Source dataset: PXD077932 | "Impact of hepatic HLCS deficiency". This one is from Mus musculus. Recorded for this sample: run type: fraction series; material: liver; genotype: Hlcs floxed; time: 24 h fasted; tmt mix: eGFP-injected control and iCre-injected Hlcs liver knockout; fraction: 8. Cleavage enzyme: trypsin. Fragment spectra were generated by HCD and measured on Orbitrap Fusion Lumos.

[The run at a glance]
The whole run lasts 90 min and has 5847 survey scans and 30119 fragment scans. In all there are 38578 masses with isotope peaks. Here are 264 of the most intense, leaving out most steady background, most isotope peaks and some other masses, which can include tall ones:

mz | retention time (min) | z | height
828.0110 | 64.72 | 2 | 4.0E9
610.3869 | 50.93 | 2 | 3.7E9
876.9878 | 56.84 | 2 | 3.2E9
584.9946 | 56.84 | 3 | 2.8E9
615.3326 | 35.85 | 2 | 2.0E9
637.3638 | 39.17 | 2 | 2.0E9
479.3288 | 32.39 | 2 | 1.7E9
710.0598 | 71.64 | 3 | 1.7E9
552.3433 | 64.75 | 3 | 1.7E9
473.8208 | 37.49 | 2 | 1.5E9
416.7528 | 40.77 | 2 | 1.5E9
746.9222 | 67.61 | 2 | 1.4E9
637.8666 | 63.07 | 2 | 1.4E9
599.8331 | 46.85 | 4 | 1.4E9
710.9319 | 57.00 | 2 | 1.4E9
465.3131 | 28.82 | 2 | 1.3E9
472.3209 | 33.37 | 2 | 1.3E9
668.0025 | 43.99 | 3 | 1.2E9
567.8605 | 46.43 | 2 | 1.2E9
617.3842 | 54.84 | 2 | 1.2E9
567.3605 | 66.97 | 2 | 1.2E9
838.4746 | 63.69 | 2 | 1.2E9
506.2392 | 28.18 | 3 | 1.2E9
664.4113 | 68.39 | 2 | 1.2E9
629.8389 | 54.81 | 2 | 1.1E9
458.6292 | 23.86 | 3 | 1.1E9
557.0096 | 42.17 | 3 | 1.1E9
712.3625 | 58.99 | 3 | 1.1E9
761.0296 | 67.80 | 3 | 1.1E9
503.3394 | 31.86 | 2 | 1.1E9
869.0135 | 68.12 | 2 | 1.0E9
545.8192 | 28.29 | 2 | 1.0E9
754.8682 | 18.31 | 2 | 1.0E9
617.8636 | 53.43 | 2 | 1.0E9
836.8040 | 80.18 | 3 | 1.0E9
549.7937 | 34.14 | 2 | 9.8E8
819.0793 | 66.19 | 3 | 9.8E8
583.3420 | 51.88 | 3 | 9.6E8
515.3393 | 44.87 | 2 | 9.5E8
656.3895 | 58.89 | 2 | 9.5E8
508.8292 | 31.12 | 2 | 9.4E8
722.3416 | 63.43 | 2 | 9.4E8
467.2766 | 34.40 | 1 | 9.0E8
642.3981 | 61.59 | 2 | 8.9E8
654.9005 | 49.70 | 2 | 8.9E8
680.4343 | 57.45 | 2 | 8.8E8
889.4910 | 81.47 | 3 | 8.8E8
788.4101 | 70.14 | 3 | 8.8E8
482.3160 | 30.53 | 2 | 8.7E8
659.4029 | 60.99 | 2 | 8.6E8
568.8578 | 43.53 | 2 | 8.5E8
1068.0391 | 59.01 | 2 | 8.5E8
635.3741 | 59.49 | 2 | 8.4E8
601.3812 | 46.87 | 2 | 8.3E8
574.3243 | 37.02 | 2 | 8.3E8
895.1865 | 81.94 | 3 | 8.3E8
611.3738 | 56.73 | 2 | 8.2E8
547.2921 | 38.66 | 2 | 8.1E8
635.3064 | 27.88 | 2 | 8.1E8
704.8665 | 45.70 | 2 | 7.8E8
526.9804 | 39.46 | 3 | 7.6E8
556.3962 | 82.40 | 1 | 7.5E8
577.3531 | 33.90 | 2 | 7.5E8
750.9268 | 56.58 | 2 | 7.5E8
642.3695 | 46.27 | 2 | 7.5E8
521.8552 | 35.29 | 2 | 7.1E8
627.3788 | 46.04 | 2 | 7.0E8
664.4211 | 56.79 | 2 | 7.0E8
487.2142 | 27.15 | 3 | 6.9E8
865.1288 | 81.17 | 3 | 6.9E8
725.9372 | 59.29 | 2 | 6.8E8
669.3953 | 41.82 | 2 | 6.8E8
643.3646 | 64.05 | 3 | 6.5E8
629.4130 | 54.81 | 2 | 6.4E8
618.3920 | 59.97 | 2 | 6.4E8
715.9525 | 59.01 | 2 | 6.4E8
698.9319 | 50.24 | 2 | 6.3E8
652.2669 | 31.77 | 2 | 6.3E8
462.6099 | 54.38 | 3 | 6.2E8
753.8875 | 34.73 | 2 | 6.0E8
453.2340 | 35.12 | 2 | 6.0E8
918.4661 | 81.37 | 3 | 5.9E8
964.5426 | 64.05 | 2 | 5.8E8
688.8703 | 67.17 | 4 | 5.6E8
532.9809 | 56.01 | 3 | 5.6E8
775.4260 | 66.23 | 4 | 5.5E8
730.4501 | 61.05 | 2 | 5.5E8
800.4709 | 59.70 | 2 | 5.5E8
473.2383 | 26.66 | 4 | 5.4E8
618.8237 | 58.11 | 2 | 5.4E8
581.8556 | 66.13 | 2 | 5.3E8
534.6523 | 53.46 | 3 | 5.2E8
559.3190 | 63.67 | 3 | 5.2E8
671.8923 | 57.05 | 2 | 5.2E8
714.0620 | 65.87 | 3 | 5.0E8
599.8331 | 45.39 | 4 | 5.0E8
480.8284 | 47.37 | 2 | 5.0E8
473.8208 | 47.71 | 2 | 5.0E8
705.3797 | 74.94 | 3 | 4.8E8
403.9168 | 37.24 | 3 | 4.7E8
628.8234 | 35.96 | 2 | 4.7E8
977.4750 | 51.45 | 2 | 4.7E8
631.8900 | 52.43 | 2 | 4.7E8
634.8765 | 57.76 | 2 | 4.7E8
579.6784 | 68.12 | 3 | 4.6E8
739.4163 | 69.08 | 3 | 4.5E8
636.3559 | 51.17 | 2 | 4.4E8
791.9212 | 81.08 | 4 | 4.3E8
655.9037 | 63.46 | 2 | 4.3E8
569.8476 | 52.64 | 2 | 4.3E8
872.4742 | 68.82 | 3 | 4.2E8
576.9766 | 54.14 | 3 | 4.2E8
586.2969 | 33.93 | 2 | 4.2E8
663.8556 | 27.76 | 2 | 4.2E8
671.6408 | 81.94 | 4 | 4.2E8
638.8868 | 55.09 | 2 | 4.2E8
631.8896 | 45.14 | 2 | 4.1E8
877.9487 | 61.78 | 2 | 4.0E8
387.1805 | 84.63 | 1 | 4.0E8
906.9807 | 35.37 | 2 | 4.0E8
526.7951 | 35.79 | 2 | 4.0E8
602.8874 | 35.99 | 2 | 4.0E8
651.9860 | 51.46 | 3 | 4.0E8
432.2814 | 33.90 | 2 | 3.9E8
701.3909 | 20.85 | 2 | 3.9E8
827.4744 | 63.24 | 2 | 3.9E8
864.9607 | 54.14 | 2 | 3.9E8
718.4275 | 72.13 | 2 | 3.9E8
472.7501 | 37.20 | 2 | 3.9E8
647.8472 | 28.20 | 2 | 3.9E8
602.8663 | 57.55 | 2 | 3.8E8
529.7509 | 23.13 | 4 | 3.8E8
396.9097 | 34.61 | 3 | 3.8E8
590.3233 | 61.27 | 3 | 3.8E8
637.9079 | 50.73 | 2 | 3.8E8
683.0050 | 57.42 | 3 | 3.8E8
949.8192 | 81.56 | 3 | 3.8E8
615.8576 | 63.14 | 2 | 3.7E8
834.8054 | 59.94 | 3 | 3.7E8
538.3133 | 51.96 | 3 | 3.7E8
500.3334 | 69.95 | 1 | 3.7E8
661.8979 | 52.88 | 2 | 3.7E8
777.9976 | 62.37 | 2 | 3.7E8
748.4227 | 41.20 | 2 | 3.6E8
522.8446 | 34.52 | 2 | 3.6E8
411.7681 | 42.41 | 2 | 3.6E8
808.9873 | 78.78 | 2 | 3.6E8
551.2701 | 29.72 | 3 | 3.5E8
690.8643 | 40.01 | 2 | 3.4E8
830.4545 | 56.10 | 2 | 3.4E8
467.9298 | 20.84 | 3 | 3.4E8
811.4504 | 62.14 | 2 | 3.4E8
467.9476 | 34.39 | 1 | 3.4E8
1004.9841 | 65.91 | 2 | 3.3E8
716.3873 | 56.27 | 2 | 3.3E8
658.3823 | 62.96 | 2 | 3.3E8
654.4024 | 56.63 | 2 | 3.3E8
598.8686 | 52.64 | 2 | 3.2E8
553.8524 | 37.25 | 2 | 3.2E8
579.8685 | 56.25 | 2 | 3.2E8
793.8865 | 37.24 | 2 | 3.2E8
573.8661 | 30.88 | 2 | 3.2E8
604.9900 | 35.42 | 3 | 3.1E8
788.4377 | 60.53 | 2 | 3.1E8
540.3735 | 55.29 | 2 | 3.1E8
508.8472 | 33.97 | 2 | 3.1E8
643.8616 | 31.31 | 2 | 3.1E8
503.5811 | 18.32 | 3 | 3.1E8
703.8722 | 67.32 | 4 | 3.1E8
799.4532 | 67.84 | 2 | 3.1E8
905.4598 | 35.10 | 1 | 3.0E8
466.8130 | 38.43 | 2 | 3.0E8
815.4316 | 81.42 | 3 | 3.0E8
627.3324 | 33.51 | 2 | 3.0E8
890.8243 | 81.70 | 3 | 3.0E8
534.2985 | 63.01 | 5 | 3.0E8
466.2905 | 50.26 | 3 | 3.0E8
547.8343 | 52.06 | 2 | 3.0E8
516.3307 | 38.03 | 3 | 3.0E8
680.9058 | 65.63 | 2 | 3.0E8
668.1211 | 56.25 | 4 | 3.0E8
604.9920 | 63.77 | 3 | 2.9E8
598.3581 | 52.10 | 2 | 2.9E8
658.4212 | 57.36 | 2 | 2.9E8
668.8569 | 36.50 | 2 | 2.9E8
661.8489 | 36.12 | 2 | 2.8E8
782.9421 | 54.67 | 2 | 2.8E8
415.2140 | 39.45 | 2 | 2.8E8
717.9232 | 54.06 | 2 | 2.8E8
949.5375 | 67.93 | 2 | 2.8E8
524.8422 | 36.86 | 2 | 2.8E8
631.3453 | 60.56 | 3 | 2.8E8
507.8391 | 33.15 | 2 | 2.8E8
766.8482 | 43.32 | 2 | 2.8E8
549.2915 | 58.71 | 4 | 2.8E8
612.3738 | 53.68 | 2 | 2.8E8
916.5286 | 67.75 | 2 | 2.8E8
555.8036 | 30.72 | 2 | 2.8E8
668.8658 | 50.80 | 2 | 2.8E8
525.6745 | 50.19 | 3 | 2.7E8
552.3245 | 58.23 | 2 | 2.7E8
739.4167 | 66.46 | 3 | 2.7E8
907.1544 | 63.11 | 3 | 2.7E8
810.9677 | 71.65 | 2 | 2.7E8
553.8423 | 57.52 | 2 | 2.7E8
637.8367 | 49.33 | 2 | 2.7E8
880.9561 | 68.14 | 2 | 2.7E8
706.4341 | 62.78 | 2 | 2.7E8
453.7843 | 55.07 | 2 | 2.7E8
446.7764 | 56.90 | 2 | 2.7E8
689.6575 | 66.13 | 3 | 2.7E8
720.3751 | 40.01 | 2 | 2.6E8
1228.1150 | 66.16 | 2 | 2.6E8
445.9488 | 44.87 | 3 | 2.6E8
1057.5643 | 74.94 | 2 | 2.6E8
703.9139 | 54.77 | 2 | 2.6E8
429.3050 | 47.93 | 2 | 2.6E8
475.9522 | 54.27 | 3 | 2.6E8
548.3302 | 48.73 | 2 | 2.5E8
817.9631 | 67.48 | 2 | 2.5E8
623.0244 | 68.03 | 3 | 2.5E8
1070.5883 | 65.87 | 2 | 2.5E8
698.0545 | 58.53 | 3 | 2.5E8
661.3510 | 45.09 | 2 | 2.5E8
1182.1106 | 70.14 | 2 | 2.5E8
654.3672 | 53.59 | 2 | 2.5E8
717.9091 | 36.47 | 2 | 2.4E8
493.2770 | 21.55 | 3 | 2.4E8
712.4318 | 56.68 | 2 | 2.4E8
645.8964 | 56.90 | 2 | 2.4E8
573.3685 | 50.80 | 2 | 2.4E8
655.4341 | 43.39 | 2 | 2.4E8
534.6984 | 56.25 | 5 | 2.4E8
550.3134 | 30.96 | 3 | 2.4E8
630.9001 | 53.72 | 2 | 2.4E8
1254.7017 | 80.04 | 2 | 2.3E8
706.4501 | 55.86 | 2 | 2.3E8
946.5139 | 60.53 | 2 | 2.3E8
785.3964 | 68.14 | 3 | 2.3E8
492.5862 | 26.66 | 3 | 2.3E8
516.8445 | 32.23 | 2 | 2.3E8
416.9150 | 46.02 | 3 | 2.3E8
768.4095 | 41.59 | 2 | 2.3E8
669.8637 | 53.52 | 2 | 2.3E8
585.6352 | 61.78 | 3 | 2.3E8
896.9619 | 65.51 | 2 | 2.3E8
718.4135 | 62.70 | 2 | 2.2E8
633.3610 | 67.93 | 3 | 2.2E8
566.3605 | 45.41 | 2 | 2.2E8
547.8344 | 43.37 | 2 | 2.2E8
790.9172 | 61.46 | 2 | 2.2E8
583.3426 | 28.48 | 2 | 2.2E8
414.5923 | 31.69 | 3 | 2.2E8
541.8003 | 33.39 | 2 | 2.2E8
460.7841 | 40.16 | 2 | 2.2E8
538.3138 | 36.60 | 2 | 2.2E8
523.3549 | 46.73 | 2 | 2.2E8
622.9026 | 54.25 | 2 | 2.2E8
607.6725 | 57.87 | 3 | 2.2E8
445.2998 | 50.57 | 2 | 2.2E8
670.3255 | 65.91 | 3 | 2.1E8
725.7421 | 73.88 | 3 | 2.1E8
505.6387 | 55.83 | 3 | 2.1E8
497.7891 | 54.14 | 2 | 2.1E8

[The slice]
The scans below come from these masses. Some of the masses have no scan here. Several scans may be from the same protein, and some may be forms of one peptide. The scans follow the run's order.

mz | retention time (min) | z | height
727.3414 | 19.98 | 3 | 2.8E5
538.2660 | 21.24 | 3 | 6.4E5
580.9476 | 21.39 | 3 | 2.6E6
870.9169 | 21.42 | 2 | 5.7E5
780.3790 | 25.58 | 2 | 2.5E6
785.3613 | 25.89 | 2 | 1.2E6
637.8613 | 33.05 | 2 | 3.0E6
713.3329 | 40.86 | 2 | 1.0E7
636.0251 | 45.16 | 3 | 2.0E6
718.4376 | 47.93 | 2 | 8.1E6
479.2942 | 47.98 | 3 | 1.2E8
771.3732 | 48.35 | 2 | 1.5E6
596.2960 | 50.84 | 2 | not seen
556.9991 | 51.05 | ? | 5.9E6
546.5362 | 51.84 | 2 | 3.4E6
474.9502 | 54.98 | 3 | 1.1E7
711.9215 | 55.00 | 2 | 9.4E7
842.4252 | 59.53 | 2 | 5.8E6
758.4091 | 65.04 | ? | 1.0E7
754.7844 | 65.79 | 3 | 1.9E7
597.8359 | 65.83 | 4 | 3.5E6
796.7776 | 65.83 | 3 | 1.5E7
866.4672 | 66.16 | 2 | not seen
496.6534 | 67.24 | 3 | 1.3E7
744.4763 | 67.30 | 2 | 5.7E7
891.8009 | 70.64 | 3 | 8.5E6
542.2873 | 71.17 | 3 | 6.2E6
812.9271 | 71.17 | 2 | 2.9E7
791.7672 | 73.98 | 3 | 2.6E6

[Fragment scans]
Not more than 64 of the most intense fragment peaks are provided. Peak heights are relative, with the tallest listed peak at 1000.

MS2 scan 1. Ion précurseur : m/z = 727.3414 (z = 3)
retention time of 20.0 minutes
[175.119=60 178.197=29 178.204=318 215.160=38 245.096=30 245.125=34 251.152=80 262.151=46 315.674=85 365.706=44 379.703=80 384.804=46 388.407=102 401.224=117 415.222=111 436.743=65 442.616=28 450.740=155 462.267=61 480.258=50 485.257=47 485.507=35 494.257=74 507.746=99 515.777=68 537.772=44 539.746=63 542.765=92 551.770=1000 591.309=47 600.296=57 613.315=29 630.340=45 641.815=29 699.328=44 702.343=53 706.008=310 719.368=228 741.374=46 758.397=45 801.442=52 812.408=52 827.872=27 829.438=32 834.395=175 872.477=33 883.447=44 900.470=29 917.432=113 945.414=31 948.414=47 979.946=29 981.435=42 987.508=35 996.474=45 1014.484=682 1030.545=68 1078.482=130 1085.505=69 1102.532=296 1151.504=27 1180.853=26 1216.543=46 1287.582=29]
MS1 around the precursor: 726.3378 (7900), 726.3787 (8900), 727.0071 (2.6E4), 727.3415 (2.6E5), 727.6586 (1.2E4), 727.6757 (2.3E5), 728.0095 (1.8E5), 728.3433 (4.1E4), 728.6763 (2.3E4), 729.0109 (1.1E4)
Fragment ions:
y(1)	175.119
int. PM[Oxidation]	245.096
y(2)-NH3	245.125
b(2)^2	251.152
y(2)	262.151
b(3)^2	315.674
b(4)^2	379.703
b(5)^2	415.222
b(6)^2	450.740
y(4)	462.267
b(7)^2	494.257
y(9)-CH4SO^2	507.746
y(9)^2	539.746
b(8)-H2O^2	542.765
b(8)^2	551.770
y(5)	591.309
b(9)^2	600.296
b(3)-NH3	613.315
b(3)	630.340
y(6)-NH3	702.343
precursor-CH4SO^3	706.008
y(6)	719.368
b(4)-NH3	741.374
b(4)	758.397
a(5)	801.442
b(5)-NH3	812.408
b(5)	829.438
y(7)	834.395
a(6)	872.477
b(6)-NH3	883.447
b(6)	900.470
y(8)-CH4SO	917.432
y(8)	981.435
b(7)	987.508
y(9)-CH4SO	1014.484
y(9)	1078.482
b(8)-NH3	1085.505
b(8)	1102.532
y(11)-CH4SO	1216.543
y(12)-CH4SO	1287.582
What it could be:
1. [TMT6plex]-RDEQAASDPM[Oxidation]DQETVSR: 0.99
Protein: Protein MON2 homolog (Mon2, Q80TL7)

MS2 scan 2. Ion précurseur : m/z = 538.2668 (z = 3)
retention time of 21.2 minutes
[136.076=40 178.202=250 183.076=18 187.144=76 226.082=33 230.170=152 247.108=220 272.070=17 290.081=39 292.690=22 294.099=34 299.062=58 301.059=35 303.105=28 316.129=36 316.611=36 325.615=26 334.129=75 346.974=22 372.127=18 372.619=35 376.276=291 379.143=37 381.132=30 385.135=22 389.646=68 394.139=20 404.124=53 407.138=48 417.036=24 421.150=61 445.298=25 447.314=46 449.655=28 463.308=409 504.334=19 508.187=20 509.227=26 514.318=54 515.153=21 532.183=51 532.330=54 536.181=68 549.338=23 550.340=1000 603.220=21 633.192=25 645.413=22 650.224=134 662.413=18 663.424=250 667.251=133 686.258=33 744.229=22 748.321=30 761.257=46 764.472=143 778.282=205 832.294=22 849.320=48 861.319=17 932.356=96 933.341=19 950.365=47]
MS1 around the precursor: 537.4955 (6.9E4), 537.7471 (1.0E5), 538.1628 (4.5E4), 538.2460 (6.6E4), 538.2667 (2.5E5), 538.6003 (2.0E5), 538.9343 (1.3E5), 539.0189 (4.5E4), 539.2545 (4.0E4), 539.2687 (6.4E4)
Fragment ions:
tag ion	230.170
y(1)	376.276
y(2)-H2O	445.298
y(2)	463.308
y(3)-H2O	532.330
y(3)	550.340
y(4)-H2O	645.413
y(4)	663.424
b(10)-H2O	932.356
b(10)-NH3	933.341
b(10)	950.365
What it could be:
1. [Acetyl]-TSGTNSSESGLSSK[TMT6plex]: 0.65
2. something else: 0.35
Protein: Coiled-coil domain containing 196 (Ccdc196, A0A1B0GRJ3), if the peptide is right

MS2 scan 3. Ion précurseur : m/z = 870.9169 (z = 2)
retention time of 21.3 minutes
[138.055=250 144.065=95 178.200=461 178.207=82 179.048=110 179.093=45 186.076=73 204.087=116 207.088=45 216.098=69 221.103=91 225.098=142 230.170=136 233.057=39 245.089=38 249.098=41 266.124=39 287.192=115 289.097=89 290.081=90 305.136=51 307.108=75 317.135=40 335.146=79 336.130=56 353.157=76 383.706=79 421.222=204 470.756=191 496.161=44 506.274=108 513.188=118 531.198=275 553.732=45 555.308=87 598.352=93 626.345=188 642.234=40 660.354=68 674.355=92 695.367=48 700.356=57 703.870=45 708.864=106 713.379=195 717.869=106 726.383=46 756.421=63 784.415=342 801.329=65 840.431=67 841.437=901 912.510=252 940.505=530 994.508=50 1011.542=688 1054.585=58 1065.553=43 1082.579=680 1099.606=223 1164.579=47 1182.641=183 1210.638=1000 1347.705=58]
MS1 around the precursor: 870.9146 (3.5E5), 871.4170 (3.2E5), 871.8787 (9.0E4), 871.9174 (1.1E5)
Fragment ions:
y(1)	179.048
int. HS-H2O	207.088
int. SQ	216.098
int. HS	225.098
tag ion	230.170
int. QH	266.124
b(1)	287.192
y(2)-H2O	289.097
y(2)-NH3	290.081
y(2)	307.108
int. QHS-H2O	335.146
int. QHS	353.157
y(4)-H2O	513.188
y(4)	531.198
b(4)	555.308
a(5)	598.352
b(5)	626.345
y(5)-NH3	642.234
b(13)^2	674.355
b(6)-H2O	695.367
b(14)-H2O^2	708.864
b(6)	713.379
b(14)^2	717.869
a(7)	756.421
b(7)	784.415
y(7)	801.329
b(8)	841.437
a(9)	912.510
b(9)	940.505
b(10)-NH3	994.508
b(10)	1011.542
a(11)	1054.585
b(11)-NH3	1065.553
b(11)	1082.579
a(12)	1182.641
b(12)	1210.638
b(13)	1347.705
What it could be:
1. [TMT6plex]-GPNGASAGVAAQHSQC[Carbamidomethyl]: 0.99
Protein: Pyruvate dehydrogenase E1 component subunit beta, mitochondrial (Pdhb, Q9D051)

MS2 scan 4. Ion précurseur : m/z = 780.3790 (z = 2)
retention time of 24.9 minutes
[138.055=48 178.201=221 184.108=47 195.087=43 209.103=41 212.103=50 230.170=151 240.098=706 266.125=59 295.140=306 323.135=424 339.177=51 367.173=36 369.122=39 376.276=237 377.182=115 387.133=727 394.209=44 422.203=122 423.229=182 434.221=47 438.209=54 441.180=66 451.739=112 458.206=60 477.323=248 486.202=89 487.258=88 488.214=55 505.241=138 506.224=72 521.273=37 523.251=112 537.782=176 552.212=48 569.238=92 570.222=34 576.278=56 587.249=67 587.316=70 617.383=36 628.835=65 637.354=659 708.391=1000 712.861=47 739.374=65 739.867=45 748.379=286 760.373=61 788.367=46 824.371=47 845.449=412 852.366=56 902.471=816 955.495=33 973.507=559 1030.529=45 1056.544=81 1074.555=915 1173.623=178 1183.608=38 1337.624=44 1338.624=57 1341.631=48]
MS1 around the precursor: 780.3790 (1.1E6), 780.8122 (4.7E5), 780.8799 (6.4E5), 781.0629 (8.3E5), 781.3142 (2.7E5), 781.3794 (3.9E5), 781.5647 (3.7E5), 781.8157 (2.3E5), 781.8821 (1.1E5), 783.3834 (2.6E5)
Fragment ions: nothing assigned
What it could be: unknown

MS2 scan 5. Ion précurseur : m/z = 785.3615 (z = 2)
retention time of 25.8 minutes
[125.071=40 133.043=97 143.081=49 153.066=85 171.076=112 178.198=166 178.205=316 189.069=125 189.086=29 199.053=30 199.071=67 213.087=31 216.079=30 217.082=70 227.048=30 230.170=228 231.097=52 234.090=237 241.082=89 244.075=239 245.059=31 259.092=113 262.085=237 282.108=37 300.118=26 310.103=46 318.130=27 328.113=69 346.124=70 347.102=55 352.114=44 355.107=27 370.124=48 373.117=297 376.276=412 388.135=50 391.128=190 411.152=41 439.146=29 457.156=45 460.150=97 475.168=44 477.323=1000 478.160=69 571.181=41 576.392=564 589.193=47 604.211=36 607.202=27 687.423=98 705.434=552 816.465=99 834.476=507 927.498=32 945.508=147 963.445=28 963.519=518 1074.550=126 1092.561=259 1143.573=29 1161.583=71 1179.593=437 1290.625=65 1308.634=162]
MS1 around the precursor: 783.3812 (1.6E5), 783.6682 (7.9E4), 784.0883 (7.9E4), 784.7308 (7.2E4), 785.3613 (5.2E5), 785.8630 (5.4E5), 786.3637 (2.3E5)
Fragment ions:
a(1)	133.043
int. ES-CO	189.086
int. ES-H2O	199.071
int. TE-H2O	213.087
int. ES	217.082
tag ion	230.170
int. TE	231.097
a(2)	234.090
int. EE-H2O	241.082
b(2)-H2O	244.075
int. EE	259.092
b(2)	262.085
int. TES-H2O	300.118
int. TES	318.130
int. ESE-H2O	328.113
int. ESE	346.124
int. EEE-H2O	370.124
b(3)-H2O	373.117
y(1)	376.276
int. EEE	388.135
b(3)	391.128
b(4)-H2O	460.150
int. ESEE	475.168
y(2)	477.323
b(4)	478.160
y(3)	576.392
b(5)-H2O	589.193
b(5)	607.202
y(4)-H2O	687.423
y(4)	705.434
y(5)-H2O	816.465
y(5)	834.476
y(6)-H2O	945.508
y(6)	963.519
y(7)-H2O	1074.550
y(7)	1092.561
y(8)-H2O	1161.583
y(8)	1179.593
y(9)-H2O	1290.625
y(9)	1308.634
What it could be:
1. C[Carbamidomethyl]TESEEEEVTK[TMT6plex]: 0.99
Protein: Ubiquitin carboxyl-terminal hydrolase 14 (Usp14, Q9JMA1)

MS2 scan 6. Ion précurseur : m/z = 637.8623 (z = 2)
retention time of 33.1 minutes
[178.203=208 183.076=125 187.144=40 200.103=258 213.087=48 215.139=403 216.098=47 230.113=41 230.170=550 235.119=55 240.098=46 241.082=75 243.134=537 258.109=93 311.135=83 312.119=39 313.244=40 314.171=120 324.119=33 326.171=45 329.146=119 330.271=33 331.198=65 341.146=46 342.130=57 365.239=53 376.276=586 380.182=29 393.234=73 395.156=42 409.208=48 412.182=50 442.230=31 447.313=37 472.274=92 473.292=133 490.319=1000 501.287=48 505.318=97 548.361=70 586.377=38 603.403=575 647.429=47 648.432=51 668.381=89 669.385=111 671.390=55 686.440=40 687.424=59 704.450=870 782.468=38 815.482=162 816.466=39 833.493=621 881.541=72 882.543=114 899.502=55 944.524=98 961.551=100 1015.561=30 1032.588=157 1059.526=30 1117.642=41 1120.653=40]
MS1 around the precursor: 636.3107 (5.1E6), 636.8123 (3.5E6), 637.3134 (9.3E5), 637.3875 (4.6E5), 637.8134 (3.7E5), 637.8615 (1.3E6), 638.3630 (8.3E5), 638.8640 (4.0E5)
Fragment ions:
int. AQ	200.103
a(2)	215.139
int. QE-CO	230.113
tag ion	230.170
int. QE-H2O	240.098
b(2)	243.134
int. QE	258.109
int. EAQ-H2O	311.135
b(3)	314.171
int. EAQ	329.146
y(1)	376.276
b(4)	442.230
y(6)-H2O^2	472.274
y(2)-NH3	473.292
y(2)	490.319
y(3)-NH3	586.377
y(3)	603.403
y(4)-H2O	686.440
y(4)-NH3	687.424
y(4)	704.450
y(5)-H2O	815.482
y(5)-NH3	816.466
y(5)	833.493
y(6)-NH3	944.524
y(6)	961.551
y(7)-NH3	1015.561
y(7)	1032.588
What it could be:
1. LEAQETLNK[TMT6plex]: 0.99
Protein: Golgi integral membrane protein 4 (Golim4, Q8BXA1)

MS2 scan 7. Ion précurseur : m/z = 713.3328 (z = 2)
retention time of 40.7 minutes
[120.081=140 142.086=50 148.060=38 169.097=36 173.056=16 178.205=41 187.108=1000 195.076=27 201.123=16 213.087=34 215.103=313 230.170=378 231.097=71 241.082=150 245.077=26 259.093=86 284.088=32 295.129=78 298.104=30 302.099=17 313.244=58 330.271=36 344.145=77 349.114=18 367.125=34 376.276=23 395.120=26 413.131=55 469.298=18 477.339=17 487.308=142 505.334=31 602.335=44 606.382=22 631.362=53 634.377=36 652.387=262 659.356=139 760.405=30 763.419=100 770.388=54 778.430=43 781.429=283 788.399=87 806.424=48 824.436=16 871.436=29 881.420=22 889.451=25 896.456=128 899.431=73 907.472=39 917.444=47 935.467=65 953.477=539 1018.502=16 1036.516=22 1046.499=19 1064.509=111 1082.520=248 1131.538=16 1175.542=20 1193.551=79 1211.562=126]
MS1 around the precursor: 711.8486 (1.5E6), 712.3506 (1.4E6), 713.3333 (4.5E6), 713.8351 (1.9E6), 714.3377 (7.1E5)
Fragment ions:
immonium F	120.081
y(1)	148.060
int. GD	173.056
a(2)	187.108
b(2)	215.103
tag ion	230.170
int. EE-CO	231.097
int. EE-H2O	241.082
int. DE	245.077
int. EE	259.093
int. EGD-H2O	284.088
y(2)	295.129
int. EGD	302.099
b(3)	344.145
int. EK[TMT6plex]-H2O	469.298
int. K[TMT6plex]F-CO	477.339
int. EK[TMT6plex]	487.308
int. K[TMT6plex]F	505.334
int. DEK[TMT6plex]	602.335
y(3)-H2O	634.377
y(3)	652.387
int. GDEK[TMT6plex]	659.356
y(4)-H2O	763.419
y(4)	781.429
y(5)	896.456
y(6)-H2O	935.467
y(6)	953.477
y(7)-H2O	1064.509
y(7)	1082.520
b(8)	1131.538
y(8)-H2O	1193.551
y(8)	1211.562
What it could be:
1. DVEEGDEK[TMT6plex]FE: 0.99
Protein: Ribosome maturation protein SBDS (Sbds, P70122)

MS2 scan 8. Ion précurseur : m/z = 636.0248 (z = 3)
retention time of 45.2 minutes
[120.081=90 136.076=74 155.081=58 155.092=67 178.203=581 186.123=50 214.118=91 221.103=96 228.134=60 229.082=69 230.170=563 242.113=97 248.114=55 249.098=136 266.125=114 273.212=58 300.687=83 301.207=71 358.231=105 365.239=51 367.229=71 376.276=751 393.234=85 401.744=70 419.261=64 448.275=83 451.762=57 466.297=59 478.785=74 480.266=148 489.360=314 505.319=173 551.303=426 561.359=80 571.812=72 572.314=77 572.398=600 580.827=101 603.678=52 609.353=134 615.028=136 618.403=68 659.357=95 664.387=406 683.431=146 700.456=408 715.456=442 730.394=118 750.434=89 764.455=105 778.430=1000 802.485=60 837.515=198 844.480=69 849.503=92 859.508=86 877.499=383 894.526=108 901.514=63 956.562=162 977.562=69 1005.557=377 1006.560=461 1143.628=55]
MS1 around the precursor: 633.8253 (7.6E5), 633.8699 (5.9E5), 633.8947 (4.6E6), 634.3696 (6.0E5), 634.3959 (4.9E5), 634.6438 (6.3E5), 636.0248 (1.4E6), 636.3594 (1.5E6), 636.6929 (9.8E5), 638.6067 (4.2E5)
Fragment ions:
immonium Y	136.076
tag ion	230.170
a(1)	365.239
y(1)	376.276
b(1)	393.234
b(2)	480.266
y(2)	489.360
b(3)	551.303
b(8)^2	571.812
b(8)^2 iso1	572.314
y(3)-CH4SO	572.398
b(4)	664.387
y(4)-CH4SO	700.456
a(5)	750.434
y(4)	764.455
b(5)	778.430
y(5)-CH4SO	837.515
a(6)	849.503
b(6)	877.499
y(5)	901.514
a(7)	977.562
b(7)	1005.557
b(7) iso1	1006.560
What it could be:
1. [TMT6plex]-YSALNVQHQM[Oxidation]LK[TMT6plex]: 0.99
Protein: Golgi integral membrane protein 4 (Golim4, Q8BXA1)

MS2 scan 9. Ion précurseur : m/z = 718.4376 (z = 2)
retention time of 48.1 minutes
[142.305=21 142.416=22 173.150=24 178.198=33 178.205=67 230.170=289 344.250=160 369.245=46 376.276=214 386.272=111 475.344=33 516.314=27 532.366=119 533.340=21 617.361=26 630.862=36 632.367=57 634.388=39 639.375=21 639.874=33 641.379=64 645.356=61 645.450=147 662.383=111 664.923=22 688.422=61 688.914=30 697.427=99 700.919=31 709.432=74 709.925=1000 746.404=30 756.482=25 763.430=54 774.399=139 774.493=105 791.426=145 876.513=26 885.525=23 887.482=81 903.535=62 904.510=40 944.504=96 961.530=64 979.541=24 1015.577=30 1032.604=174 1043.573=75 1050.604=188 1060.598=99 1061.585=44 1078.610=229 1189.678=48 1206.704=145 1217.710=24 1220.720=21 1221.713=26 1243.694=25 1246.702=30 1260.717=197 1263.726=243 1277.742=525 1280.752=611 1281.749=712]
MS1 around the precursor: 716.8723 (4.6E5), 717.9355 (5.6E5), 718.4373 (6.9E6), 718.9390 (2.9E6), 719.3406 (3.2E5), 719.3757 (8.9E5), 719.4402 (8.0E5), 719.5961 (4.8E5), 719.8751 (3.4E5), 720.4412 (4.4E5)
Fragment ions:
tag ion	230.170
y(1)	376.276
b(1)	386.272
y(2)	475.344
b(2)-NH3	516.314
y(3)	532.366
b(2)	533.340
a(3)	634.388
b(3)-NH3	645.356
y(4)	645.450
b(3)	662.383
precursor-H2O^2	709.432
precursor-NH3^2	709.925
y(5)-H2O	756.482
a(4)	763.430
b(4)-NH3	774.399
y(5)	774.493
b(4)	791.426
a(5)	876.513
y(6)-H2O	885.525
b(5)-NH3	887.482
y(6)	903.535
b(5)	904.510
b(6)-NH3	944.504
b(6)	961.530
a(7)	1032.604
b(7)-NH3	1043.573
y(7)	1050.604
b(7)	1060.598
What it could be:
1. [TMT6plex]-RFEELGVK[TMT6plex]: 0.99
Protein: Lactoylglutathione lyase (Glo1, Q9CPU0)

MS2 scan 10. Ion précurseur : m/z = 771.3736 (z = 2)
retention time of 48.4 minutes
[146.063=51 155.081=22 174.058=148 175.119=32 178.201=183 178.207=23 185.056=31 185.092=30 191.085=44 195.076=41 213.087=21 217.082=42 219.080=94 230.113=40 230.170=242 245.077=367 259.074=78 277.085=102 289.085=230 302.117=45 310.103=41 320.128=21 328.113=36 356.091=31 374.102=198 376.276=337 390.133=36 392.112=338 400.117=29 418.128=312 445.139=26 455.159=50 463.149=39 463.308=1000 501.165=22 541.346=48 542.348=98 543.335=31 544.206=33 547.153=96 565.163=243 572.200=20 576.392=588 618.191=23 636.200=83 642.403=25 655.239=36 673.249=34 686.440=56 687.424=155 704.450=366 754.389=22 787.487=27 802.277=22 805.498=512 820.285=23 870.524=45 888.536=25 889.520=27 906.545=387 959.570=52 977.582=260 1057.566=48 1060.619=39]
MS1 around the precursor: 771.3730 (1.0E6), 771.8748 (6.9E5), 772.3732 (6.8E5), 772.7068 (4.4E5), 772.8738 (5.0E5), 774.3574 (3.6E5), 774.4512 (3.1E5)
Fragment ions:
a(1)	146.063
b(1)	174.058
int. M[Oxidation]A-CO	191.085
int. DE-CO	217.082
int. M[Oxidation]A	219.080
int. TQ	230.113
tag ion	230.170
int. DE	245.077
int. EM[Oxidation]-H2O	259.074
int. EM[Oxidation]	277.085
b(2)	289.085
int. M[Oxidation]AT-H2O	302.117
int. M[Oxidation]AT	320.128
int. DEM[Oxidation]-H2O	374.102
y(1)	376.276
a(3)	390.133
int. DEM[Oxidation]	392.112
b(3)-H2O	400.117
b(3)	418.128
int. DEM[Oxidation]A	463.149
y(2)	463.308
b(4)-CH4SO	501.165
b(4)-H2O	547.153
b(4)	565.163
b(5)-CH4SO	572.200
y(3)	576.392
b(5)-H2O	618.191
b(5)	636.200
b(6)-CH4SO	673.249
y(4)-H2O	686.440
y(4)-NH3	687.424
y(4)	704.450
y(5)-H2O	787.487
y(5)	805.498
b(7)-H2O	820.285
y(6)-H2O	888.536
y(6)-NH3	889.520
y(6)	906.545
y(7)-H2O	959.570
y(7)	977.582
y(8)-CH4SO	1060.619
What it could be:
1. [Acetyl]-MDEM[Oxidation]ATTQISK[TMT6plex]: 0.99
Protein: Plastin-3 (Pls3, Q99K51)

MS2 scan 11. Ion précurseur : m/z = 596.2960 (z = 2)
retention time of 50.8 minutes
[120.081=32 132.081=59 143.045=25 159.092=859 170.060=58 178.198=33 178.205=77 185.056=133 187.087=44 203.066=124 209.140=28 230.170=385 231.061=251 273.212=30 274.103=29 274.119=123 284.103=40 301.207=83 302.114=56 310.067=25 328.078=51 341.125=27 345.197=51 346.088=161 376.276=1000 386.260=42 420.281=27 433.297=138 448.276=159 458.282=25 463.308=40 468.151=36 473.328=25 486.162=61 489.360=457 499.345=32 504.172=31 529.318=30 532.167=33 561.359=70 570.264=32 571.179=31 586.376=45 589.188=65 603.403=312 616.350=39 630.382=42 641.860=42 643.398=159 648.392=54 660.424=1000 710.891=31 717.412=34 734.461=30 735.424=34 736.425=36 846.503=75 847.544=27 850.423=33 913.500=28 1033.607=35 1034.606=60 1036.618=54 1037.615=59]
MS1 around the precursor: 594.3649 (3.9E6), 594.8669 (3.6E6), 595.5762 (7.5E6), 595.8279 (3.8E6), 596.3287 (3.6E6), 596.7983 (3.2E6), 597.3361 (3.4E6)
Fragment ions:
immonium W	159.092
a(2)	203.066
tag ion	230.170
b(2)	231.061
int. DW-CO	274.119
int. DW	302.114
b(3)-H2O	328.078
b(3)	346.088
y(1)	376.276
y(2)	489.360
a(4)	504.172
b(4)	532.167
b(5)-H2O	571.179
y(3)-NH3	586.376
b(5)	589.188
y(3)	603.403
y(4)-NH3	643.398
y(4)	660.424
y(5)	846.503
What it could be:
1. DDDWGNIK[TMT6plex]: 0.99
Protein: Ubiquitin carboxyl-terminal hydrolase 14 (Usp14, Q9JMA1)

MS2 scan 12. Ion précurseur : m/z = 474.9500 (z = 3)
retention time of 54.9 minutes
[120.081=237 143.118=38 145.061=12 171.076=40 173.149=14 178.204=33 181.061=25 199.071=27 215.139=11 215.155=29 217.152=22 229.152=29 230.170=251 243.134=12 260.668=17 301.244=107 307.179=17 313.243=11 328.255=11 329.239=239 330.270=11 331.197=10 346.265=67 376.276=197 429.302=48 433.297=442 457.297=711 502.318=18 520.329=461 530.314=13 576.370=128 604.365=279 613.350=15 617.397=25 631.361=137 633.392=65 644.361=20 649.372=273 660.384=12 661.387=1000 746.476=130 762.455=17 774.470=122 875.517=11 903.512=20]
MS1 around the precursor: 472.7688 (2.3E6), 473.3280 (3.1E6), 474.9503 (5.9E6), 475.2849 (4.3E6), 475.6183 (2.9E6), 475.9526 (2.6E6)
Fragment ions:
immonium F	120.081
int. SG	145.061
int. IE-CO	215.139
y(2)^2	217.152
tag ion	230.170
int. IE	243.134
y(3)^2	260.668
a(1)	301.244
b(1)	329.239
y(1)	376.276
a(2)	429.302
y(2)	433.297
b(2)	457.297
y(3)-H2O	502.318
y(3)	520.329
a(3)	576.370
b(3)	604.365
y(4)-H2O	631.361
a(4)	633.392
b(4)-NH3	644.361
y(4)	649.372
b(4)	661.387
a(5)	746.476
y(5)	762.455
b(5)	774.470
a(6)	875.517
b(6)	903.512
What it could be:
1. [TMT6plex]-VQFGIESGK[TMT6plex]: 0.99
Protein: Pyruvate kinase PKLR (Pklr, P53657)

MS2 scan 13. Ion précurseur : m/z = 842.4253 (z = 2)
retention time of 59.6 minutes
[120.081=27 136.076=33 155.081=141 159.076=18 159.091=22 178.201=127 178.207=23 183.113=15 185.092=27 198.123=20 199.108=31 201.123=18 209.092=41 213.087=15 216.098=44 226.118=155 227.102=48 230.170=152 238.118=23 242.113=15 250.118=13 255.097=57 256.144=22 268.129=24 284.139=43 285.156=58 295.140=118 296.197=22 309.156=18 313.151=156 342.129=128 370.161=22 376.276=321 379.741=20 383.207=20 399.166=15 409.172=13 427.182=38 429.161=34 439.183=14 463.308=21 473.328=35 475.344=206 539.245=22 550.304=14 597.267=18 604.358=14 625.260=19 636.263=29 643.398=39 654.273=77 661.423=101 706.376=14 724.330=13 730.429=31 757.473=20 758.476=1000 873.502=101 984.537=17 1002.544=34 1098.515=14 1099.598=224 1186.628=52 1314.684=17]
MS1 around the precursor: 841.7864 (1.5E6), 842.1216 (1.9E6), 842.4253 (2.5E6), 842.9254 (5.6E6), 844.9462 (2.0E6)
Fragment ions:
int. PG	155.081
int. AS	159.076
immonium W	159.091
int. SP	185.092
int. EP-CO	199.108
int. EP-H2O	209.092
int. DP	213.087
int. GAS	216.098
int. PGA	226.118
int. EP	227.102
tag ion	230.170
b(2)-H2O	255.097
int. PW-CO	256.144
int. PW	284.139
int. PGAS	313.151
int. PED	342.129
b(3)	370.161
y(1)	376.276
int. PWV	383.207
int. DPW	399.166
b(4)-H2O	409.172
b(4)	427.182
int. SPED	429.161
int. PEDP	439.183
y(2)	475.344
int. PGASPE	539.245
y(7)^2	550.304
int. PEDPW	625.260
y(3)	661.423
y(11)^2	706.376
int. PEDPWV	724.330
y(4)	758.476
y(5)	873.502
y(6)-H2O	984.537
y(6)	1002.544
y(7)	1099.598
y(8)	1186.628
y(10)	1314.684
What it could be:
1. [Acetyl]-TEPGASPEDPWVK[TMT6plex]: 0.99
Protein: Max-like protein X (Mlx, O08609)

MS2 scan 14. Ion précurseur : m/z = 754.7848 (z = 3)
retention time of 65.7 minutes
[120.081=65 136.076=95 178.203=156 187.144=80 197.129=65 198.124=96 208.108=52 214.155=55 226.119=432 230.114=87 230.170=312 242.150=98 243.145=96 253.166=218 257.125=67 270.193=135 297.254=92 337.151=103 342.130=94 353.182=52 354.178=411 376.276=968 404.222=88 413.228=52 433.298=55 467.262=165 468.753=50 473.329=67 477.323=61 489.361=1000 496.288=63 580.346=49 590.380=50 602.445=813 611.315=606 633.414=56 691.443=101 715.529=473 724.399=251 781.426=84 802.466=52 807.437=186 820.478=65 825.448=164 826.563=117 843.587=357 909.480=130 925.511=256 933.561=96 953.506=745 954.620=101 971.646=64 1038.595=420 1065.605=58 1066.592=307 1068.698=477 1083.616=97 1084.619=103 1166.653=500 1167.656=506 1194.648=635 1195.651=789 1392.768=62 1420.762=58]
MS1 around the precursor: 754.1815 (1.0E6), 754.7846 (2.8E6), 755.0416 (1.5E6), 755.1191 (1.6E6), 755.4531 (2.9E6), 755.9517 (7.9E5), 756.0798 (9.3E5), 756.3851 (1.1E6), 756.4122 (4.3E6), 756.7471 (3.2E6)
Fragment ions:
int. QP-CO	198.124
int. QI-CO	214.155
int. QP	226.119
int. TQ	230.114
tag ion	230.170
int. QI	242.150
b(2)-NH3	253.166
int. QQ	257.125
b(2)	270.193
int. PED	342.130
int. QPQ	354.178
y(1)	376.276
b(7)-H2O^2	404.222
b(7)^2	413.228
int. QIQP	467.262
y(2)	489.361
b(4)	496.288
int. PQQLL	580.346
y(3)	602.445
b(5)	611.315
y(4)	715.529
b(6)	724.399
b(7)-H2O	807.437
b(7)	825.448
y(5)-NH3	826.563
y(5)	843.587
a(8)	925.511
b(8)	953.506
y(6)-NH3	954.620
y(6)	971.646
a(9)	1038.595
b(9)	1066.592
y(7)	1068.698
a(10)	1166.653
a(10) iso1	1167.656
b(10)	1194.648
b(10) iso1	1195.651
What it could be:
1. LRPEDITQIQPQQLLLK[TMT6plex]: 0.99
Protein: Integrin beta-1 (Itgb1, P09055)

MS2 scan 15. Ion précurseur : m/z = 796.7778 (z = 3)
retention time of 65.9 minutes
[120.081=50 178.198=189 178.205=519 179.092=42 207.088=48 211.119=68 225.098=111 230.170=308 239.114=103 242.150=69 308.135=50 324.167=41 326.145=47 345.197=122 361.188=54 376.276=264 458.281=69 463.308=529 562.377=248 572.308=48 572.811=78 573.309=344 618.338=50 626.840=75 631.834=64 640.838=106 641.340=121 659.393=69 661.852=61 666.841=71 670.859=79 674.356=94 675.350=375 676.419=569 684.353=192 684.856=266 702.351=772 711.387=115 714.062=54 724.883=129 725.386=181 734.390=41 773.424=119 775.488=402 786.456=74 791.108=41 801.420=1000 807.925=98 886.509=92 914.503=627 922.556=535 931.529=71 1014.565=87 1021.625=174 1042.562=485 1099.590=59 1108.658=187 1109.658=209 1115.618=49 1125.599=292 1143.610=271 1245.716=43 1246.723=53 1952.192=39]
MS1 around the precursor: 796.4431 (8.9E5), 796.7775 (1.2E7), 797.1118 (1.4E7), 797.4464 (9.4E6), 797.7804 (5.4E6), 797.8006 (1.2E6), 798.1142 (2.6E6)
Fragment ions:
immonium F	120.081
int. HS-H2O	207.088
int. TH-CO	211.119
int. HS	225.098
tag ion	230.170
int. TH	239.114
int. LQ	242.150
int. THS-H2O	308.135
int. HSV	324.167
int. THS	326.145
b(1)	345.197
int. FVN	361.188
y(1)	376.276
b(2)	458.281
y(2)	463.308
y(3)	562.377
b(3)	573.309
b(9)-H2O^2	631.834
b(9)^2	640.838
b(9)^2 iso1	641.340
y(4)-NH3	659.393
a(4)	674.356
b(10)-H2O^2	675.350
y(4)	676.419
b(10)^2	684.353
b(10)^2 iso1	684.856
b(4)	702.351
b(11)-H2O^2	724.883
b(11)-H2O^2 iso1	725.386
a(5)	773.424
y(5)	775.488
precursor-NH3^3	791.108
b(5)	801.420
a(6)	886.509
b(6)	914.503
y(6)	922.556
a(7)	1014.565
y(7)	1021.625
b(7)	1042.562
y(8)	1108.658
y(8) iso1	1109.658
a(8)	1115.618
b(8)-H2O	1125.599
b(8)	1143.610
y(9)	1245.716
y(9) iso1	1246.723
What it could be:
1. [TMT6plex]-DLDEVLQTHSVFVNVSK[TMT6plex]: 0.99
Protein: Ribosome maturation protein SBDS (Sbds, P70122)

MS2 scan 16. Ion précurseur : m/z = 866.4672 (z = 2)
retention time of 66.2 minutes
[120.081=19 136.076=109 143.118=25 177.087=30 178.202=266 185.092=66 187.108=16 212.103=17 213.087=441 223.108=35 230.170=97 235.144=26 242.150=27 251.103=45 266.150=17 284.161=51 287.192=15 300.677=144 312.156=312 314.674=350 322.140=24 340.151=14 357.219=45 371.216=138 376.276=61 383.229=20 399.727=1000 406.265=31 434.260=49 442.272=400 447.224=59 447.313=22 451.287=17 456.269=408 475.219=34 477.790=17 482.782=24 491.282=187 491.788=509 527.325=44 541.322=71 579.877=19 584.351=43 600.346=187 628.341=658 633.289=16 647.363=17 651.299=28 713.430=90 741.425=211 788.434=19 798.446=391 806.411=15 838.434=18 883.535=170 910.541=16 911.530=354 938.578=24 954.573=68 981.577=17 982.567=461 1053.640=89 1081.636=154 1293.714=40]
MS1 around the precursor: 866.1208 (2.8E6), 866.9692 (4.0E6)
Fragment ions:
immonium F	120.081
immonium Y	136.076
y(2)	177.087
int. PD-CO	185.092
int. PD	213.087
int. YS-CO	223.108
tag ion	230.170
int. GIA	242.150
int. YS	251.103
b(1)	287.192
int. VPD	312.156
y(3)-H2O	322.140
y(3)	340.151
a(2)	406.265
b(2)	434.260
b(7)^2	456.269
int. PDVY	475.219
b(8)-H2O^2	482.782
b(3)	491.282
b(8)^2	491.788
b(9)^2	541.322
a(4)	600.346
b(4)	628.341
y(6)-H2O	633.289
b(11)^2	647.363
y(6)	651.299
a(5)	713.430
b(5)	741.425
b(6)	798.446
a(7)	883.535
b(7)	911.530
a(8)	954.573
b(8)	982.567
a(9)	1053.640
b(9)	1081.636
b(11)	1293.714
What it could be:
1. [TMT6plex]-GFGHIGIAVPDVYSA: 0.99
Protein: Lactoylglutathione lyase (Glo1, Q9CPU0)

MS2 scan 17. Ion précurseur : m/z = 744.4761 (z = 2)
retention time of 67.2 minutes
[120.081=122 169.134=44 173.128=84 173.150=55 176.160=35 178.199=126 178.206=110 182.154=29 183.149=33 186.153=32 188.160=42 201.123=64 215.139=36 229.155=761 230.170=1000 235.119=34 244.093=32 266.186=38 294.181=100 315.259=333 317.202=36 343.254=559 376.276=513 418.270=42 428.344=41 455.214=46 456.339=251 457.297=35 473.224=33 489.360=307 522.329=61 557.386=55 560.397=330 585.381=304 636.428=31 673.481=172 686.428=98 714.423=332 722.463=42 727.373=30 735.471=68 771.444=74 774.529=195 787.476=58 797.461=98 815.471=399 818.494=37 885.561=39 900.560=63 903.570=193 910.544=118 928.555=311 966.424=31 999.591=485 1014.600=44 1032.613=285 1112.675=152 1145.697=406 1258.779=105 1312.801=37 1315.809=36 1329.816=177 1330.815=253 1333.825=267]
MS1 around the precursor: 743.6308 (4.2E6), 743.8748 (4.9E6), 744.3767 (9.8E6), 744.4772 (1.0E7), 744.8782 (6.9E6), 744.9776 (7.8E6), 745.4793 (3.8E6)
Fragment ions:
int. TL	215.139
tag ion	230.170
a(1)	315.259
b(1)	343.254
y(1)	376.276
a(2)	428.344
b(2)	456.339
int. IEET	473.224
y(2)	489.360
a(3)	557.386
y(3)	560.397
b(3)	585.381
y(4)	673.481
a(4)	686.428
b(4)	714.423
precursor-H2O^2	735.471
y(5)	774.529
a(5)	787.476
b(5)-H2O	797.461
b(5)	815.471
y(6)-H2O	885.561
a(6)	900.560
y(6)	903.570
b(6)-H2O	910.544
b(6)	928.555
b(7)	999.591
y(7)-H2O	1014.600
y(7)	1032.613
b(8)	1112.675
y(8)	1145.697
What it could be:
1. [TMT6plex]-IIEETLALK[TMT6plex]: 0.99
Protein: Actin-related protein 2/3 complex subunit 2 (Arpc2, Q9CVB6)

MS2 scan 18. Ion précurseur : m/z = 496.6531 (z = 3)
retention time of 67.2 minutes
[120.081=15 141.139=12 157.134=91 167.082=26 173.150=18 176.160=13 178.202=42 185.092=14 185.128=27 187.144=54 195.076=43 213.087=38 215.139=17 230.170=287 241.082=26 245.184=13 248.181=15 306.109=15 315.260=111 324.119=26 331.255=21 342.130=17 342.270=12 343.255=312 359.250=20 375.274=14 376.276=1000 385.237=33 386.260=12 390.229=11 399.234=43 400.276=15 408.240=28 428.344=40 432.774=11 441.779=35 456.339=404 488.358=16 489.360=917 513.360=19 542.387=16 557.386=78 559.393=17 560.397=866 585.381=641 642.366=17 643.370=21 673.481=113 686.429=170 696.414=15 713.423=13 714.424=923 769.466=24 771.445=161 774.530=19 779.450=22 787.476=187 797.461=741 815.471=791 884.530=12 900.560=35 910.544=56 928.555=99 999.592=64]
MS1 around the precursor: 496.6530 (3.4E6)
Same neutral mass as scan 17, at another charge and at about the same time. Recurring here: scan 17's b(5), b(6), b(7), y(1), y(2), y(3), y(4) and y(5).
Fragment ions:
int. LA-CO	157.134
int. LA	185.128
int. TL-CO	187.144
int. TL	215.139
tag ion	230.170
y(2)^2	245.184
a(1)	315.260
b(1)	343.255
y(1)-NH3	359.250
y(1)	376.276
a(2)	428.344
b(2)	456.339
y(2)	489.360
y(3)-H2O	542.387
a(3)	557.386
y(3)	560.397
b(3)	585.381
y(4)	673.481
a(4)	686.429
b(4)-H2O	696.414
b(4)	714.424
y(5)	774.530
a(5)	787.476
b(5)-H2O	797.461
b(5)	815.471
a(6)	900.560
b(6)-H2O	910.544
b(6)	928.555
b(7)	999.592
What it could be:
1. [TMT6plex]-IIEETLALK[TMT6plex]: 0.99
Protein: Actin-related protein 2/3 complex subunit 2 (Arpc2, Q9CVB6)

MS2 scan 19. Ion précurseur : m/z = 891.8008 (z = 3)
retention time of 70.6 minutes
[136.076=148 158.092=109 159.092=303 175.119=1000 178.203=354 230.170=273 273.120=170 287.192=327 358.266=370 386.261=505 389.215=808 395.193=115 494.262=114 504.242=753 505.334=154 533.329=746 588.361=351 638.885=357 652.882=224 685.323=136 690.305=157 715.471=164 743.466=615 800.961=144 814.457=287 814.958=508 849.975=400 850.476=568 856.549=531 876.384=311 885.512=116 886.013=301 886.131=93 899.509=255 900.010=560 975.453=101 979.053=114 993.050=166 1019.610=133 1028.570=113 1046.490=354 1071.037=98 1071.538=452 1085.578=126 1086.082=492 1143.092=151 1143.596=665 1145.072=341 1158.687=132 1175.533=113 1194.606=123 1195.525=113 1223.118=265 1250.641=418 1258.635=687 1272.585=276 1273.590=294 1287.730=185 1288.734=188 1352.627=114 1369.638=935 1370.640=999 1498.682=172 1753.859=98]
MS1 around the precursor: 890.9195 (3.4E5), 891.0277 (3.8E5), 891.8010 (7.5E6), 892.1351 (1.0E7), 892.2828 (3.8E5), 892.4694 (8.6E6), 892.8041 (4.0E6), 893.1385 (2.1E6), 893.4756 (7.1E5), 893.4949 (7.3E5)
Fragment ions:
immonium Y	136.076
y(1)-NH3	158.092
immonium W	159.092
y(1)	175.119
tag ion	230.170
y(2)-NH3	273.120
b(1)	287.192
a(2)	358.266
b(2)	386.261
y(3)	389.215
int. PPEA	395.193
int. PPEAV	494.262
y(4)	504.242
a(3)	505.334
b(3)	533.329
b(8)^2	588.361
b(9)^2	652.882
y(12)^2	685.323
y(6)	690.305
a(5)	715.471
b(5)	743.466
b(12)^2	814.457
b(12)^2 iso1	814.958
b(13)^2	849.975
b(13)^2 iso1	850.476
b(6)	856.549
y(7)	876.384
precursor-NH3^3	886.131
b(14)^2	899.509
y(8)	975.453
b(7)	1019.610
y(9)	1046.490
y(18)^2	1071.037
b(17)^2	1085.578
b(18)^2	1143.092
b(8)-NH3	1158.687
y(10)	1175.533
y(11)	1272.585
y(11) iso1	1273.590
b(9)-NH3	1287.730
b(9)-NH3 iso1	1288.734
y(12)	1369.638
y(12) iso1	1370.640
y(13)	1498.682
What it could be:
1. [TMT6plex]-GVFPLLYREPPEAVWADDVDR: 0.99
Protein: Pyruvate kinase PKLR (Pklr, P53657)

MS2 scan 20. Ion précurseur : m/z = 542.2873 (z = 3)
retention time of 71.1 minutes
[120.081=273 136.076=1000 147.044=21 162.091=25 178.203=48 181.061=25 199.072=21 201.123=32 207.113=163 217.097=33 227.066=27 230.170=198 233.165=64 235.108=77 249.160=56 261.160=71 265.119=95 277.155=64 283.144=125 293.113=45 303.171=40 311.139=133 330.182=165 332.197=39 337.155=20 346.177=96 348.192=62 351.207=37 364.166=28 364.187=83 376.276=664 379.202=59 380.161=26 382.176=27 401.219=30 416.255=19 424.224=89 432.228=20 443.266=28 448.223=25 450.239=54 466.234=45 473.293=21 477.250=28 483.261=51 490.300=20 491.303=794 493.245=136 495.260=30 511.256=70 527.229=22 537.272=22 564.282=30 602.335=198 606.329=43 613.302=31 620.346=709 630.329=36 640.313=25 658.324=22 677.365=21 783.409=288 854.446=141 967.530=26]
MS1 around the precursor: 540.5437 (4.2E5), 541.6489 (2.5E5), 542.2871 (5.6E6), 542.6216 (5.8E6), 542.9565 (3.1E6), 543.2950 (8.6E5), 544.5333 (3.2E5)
Fragment ions:
immonium F	120.081
immonium Y	136.076
int. SL	201.123
a(2)	207.113
b(2)-H2O	217.097
tag ion	230.170
int. FL-CO	233.165
b(2)	235.108
int. LY-CO	249.160
int. FL	261.160
int. YE-CO	265.119
int. LY	277.155
int. YF-CO	283.144
int. YE	293.113
int. YF	311.139
b(3)-H2O	330.182
int. FLA	332.197
int. SLY-H2O	346.177
b(3)	348.192
int. SLY	364.187
y(1)	376.276
int. LYF	424.224
y(2)-H2O	473.293
a(4)	483.261
y(2)	491.303
b(4)-H2O	493.245
int. YFLA	495.260
b(4)	511.256
y(3)-H2O	602.335
y(3)	620.346
y(8)-H2O^2	630.329
b(5)-H2O	640.313
b(5)	658.324
y(4)	783.409
y(5)	854.446
y(6)	967.530
What it could be:
1. FSLYFLAYEDK[TMT6plex]: 0.99
Protein: Lactoylglutathione lyase (Glo1, Q9CPU0)

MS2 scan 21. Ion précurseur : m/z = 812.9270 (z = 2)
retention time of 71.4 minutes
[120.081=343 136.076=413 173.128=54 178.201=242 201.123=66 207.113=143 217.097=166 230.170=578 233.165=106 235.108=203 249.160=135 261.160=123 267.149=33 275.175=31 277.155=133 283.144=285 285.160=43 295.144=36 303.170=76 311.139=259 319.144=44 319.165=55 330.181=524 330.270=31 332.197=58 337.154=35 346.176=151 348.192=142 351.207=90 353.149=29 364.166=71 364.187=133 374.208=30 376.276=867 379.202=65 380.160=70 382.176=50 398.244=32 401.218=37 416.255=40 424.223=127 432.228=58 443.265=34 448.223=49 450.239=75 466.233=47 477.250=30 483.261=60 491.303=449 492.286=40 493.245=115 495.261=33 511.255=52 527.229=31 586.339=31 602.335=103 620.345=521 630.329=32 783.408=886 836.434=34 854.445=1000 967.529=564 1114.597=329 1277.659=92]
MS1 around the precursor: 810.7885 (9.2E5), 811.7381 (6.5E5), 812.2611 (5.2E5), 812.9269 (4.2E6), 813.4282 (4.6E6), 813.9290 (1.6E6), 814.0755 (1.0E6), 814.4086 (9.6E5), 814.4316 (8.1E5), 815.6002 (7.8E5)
The same neutral mass as scan 20, in a different charge state and at about the same time. The peaks in common include scan 20's b(3), b(4), y(1), y(2), y(3), y(4), y(5) and y(6).
Fragment ions:
immonium F	120.081
immonium Y	136.076
int. SL-CO	173.128
int. SL	201.123
a(2)	207.113
b(2)-H2O	217.097
tag ion	230.170
int. FL-CO	233.165
b(2)	235.108
int. LY-CO	249.160
int. FL	261.160
int. LY	277.155
int. YF-CO	283.144
int. YF	311.139
b(3)-H2O	330.181
int. FLA	332.197
int. SLY-H2O	346.176
b(3)	348.192
int. SLY	364.187
y(1)	376.276
int. LYF	424.223
a(4)	483.261
y(2)	491.303
b(4)-H2O	493.245
int. YFLA	495.261
b(4)	511.255
y(3)-H2O	602.335
y(3)	620.345
y(8)-H2O^2	630.329
y(4)	783.408
y(5)-H2O	836.434
y(5)	854.445
y(6)	967.529
y(7)	1114.597
y(8)	1277.659
What it could be:
1. FSLYFLAYEDK[TMT6plex]: 0.99
Protein: Lactoylglutathione lyase (Glo1, Q9CPU0)

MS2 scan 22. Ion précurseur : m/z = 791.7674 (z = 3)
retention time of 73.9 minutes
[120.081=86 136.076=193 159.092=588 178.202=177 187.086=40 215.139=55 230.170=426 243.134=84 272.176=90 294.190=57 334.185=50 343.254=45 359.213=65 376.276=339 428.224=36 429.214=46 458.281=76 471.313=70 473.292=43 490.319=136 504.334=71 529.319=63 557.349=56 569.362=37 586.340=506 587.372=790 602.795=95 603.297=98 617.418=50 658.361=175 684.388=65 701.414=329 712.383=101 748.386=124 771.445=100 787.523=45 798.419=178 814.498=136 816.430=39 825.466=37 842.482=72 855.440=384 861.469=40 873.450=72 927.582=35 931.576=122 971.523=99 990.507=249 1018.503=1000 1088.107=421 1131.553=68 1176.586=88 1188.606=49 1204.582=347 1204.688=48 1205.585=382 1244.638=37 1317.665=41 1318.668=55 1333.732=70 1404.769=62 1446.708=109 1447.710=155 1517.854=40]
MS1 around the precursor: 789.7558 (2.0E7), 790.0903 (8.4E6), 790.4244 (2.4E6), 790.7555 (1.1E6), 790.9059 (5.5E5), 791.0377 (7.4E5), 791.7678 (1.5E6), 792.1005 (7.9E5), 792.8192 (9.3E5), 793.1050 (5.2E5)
Fragment ions:
immonium Y	136.076
immonium W	159.092
int. IE-CO	215.139
tag ion	230.170
int. IE	243.134
y(3)^2	294.190
b(1)	343.254
y(1)	376.276
int. WIE	429.214
b(2)	471.313
y(2)-NH3	473.292
y(2)	490.319
y(3)-H2O	569.362
b(3)	586.340
y(3)	587.372
y(4)-NH3	684.388
y(4)	701.414
b(5)	798.419
y(5)	814.498
b(6)	855.440
y(6)	927.582
a(7)	990.507
b(7)	1018.503
a(8)	1176.586
b(8)	1204.582
b(8) iso1	1205.585
b(9)	1317.665
b(9) iso1	1318.668
b(10)	1446.708
b(10) iso1	1447.710
What it could be:
1. [TMT6plex]-IQDPDGYWIEILNPNK[TMT6plex]: 0.99
Protein: Lactoylglutathione lyase (Glo1, Q9CPU0)

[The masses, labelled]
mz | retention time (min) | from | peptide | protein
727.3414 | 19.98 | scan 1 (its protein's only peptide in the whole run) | [TMT6plex]-RDEQAASDPM[Oxidation]DQETVSR | Mon2 (rests on one peptide)
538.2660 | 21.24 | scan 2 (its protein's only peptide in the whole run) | [Acetyl]-TSGTNSSESGLSSK[TMT6plex] (uncertain) | Ccdc196, if the peptide is right (rests on one peptide)
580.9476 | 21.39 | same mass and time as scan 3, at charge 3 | [TMT6plex]-GPNGASAGVAAQHSQC[Carbamidomethyl] | Pdhb
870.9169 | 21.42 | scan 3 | [TMT6plex]-GPNGASAGVAAQHSQC[Carbamidomethyl] | Pdhb
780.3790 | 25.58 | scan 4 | not assigned | -
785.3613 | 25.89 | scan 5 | C[Carbamidomethyl]TESEEEEVTK[TMT6plex] | Usp14
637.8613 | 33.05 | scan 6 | LEAQETLNK[TMT6plex] | Golim4
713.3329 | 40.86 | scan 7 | DVEEGDEK[TMT6plex]FE | Sbds
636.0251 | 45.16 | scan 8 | [TMT6plex]-YSALNVQHQM[Oxidation]LK[TMT6plex] | Golim4
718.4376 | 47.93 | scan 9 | [TMT6plex]-RFEELGVK[TMT6plex] | Glo1
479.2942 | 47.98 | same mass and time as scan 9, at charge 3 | [TMT6plex]-RFEELGVK[TMT6plex] | Glo1
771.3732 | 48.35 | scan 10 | [Acetyl]-MDEM[Oxidation]ATTQISK[TMT6plex] | Pls3
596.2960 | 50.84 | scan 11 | DDDWGNIK[TMT6plex] | Usp14
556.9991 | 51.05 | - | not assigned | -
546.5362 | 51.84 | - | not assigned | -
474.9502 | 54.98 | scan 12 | [TMT6plex]-VQFGIESGK[TMT6plex] | Pklr
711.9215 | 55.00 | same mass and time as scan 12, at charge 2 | [TMT6plex]-VQFGIESGK[TMT6plex] | Pklr
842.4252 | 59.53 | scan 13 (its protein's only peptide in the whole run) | [Acetyl]-TEPGASPEDPWVK[TMT6plex] | Mlx (rests on one peptide)
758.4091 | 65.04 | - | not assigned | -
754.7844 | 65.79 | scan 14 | LRPEDITQIQPQQLLLK[TMT6plex] | Itgb1
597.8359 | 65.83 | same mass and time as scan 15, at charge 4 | [TMT6plex]-DLDEVLQTHSVFVNVSK[TMT6plex] | Sbds
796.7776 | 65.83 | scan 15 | [TMT6plex]-DLDEVLQTHSVFVNVSK[TMT6plex] | Sbds
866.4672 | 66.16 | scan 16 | [TMT6plex]-GFGHIGIAVPDVYSA | Glo1
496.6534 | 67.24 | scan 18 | [TMT6plex]-IIEETLALK[TMT6plex] | Arpc2
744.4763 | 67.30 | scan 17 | [TMT6plex]-IIEETLALK[TMT6plex] | Arpc2
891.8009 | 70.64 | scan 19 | [TMT6plex]-GVFPLLYREPPEAVWADDVDR | Pklr
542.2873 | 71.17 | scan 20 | FSLYFLAYEDK[TMT6plex] | Glo1
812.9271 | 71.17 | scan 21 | FSLYFLAYEDK[TMT6plex] | Glo1
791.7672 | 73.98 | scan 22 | [TMT6plex]-IQDPDGYWIEILNPNK[TMT6plex] | Glo1

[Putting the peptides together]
- Scans 5 and 11: 2 peptides of Ubiquitin carboxyl-terminal hydrolase 14 (Usp14, Q9JMA1). These scans cover residues 55-62 and 257-267 of its 493 residues.
- Scans 6 and 8: 2 peptides of Golgi integral membrane protein 4 (Golim4, Q8BXA1). These scans cover residues 94-102 and 111-122 of its 655 residues.
- Scans 7 and 15: 2 peptides of Ribosome maturation protein SBDS (Sbds, P70122). These scans cover residues 46-62 and 241-250 of its 250 residues.
- Scans 9, 16, 20, 21 and 22: 4 peptides of Lactoylglutathione lyase (Glo1, Q9CPU0). These scans cover residues 68-78, 124-138, 141-148 and 164-179 of its 184 residues.
- Scans 12 and 19: 2 peptides of Pyruvate kinase PKLR (Pklr, P53657). These scans cover residues 511-531 and 533-541 of its 574 residues.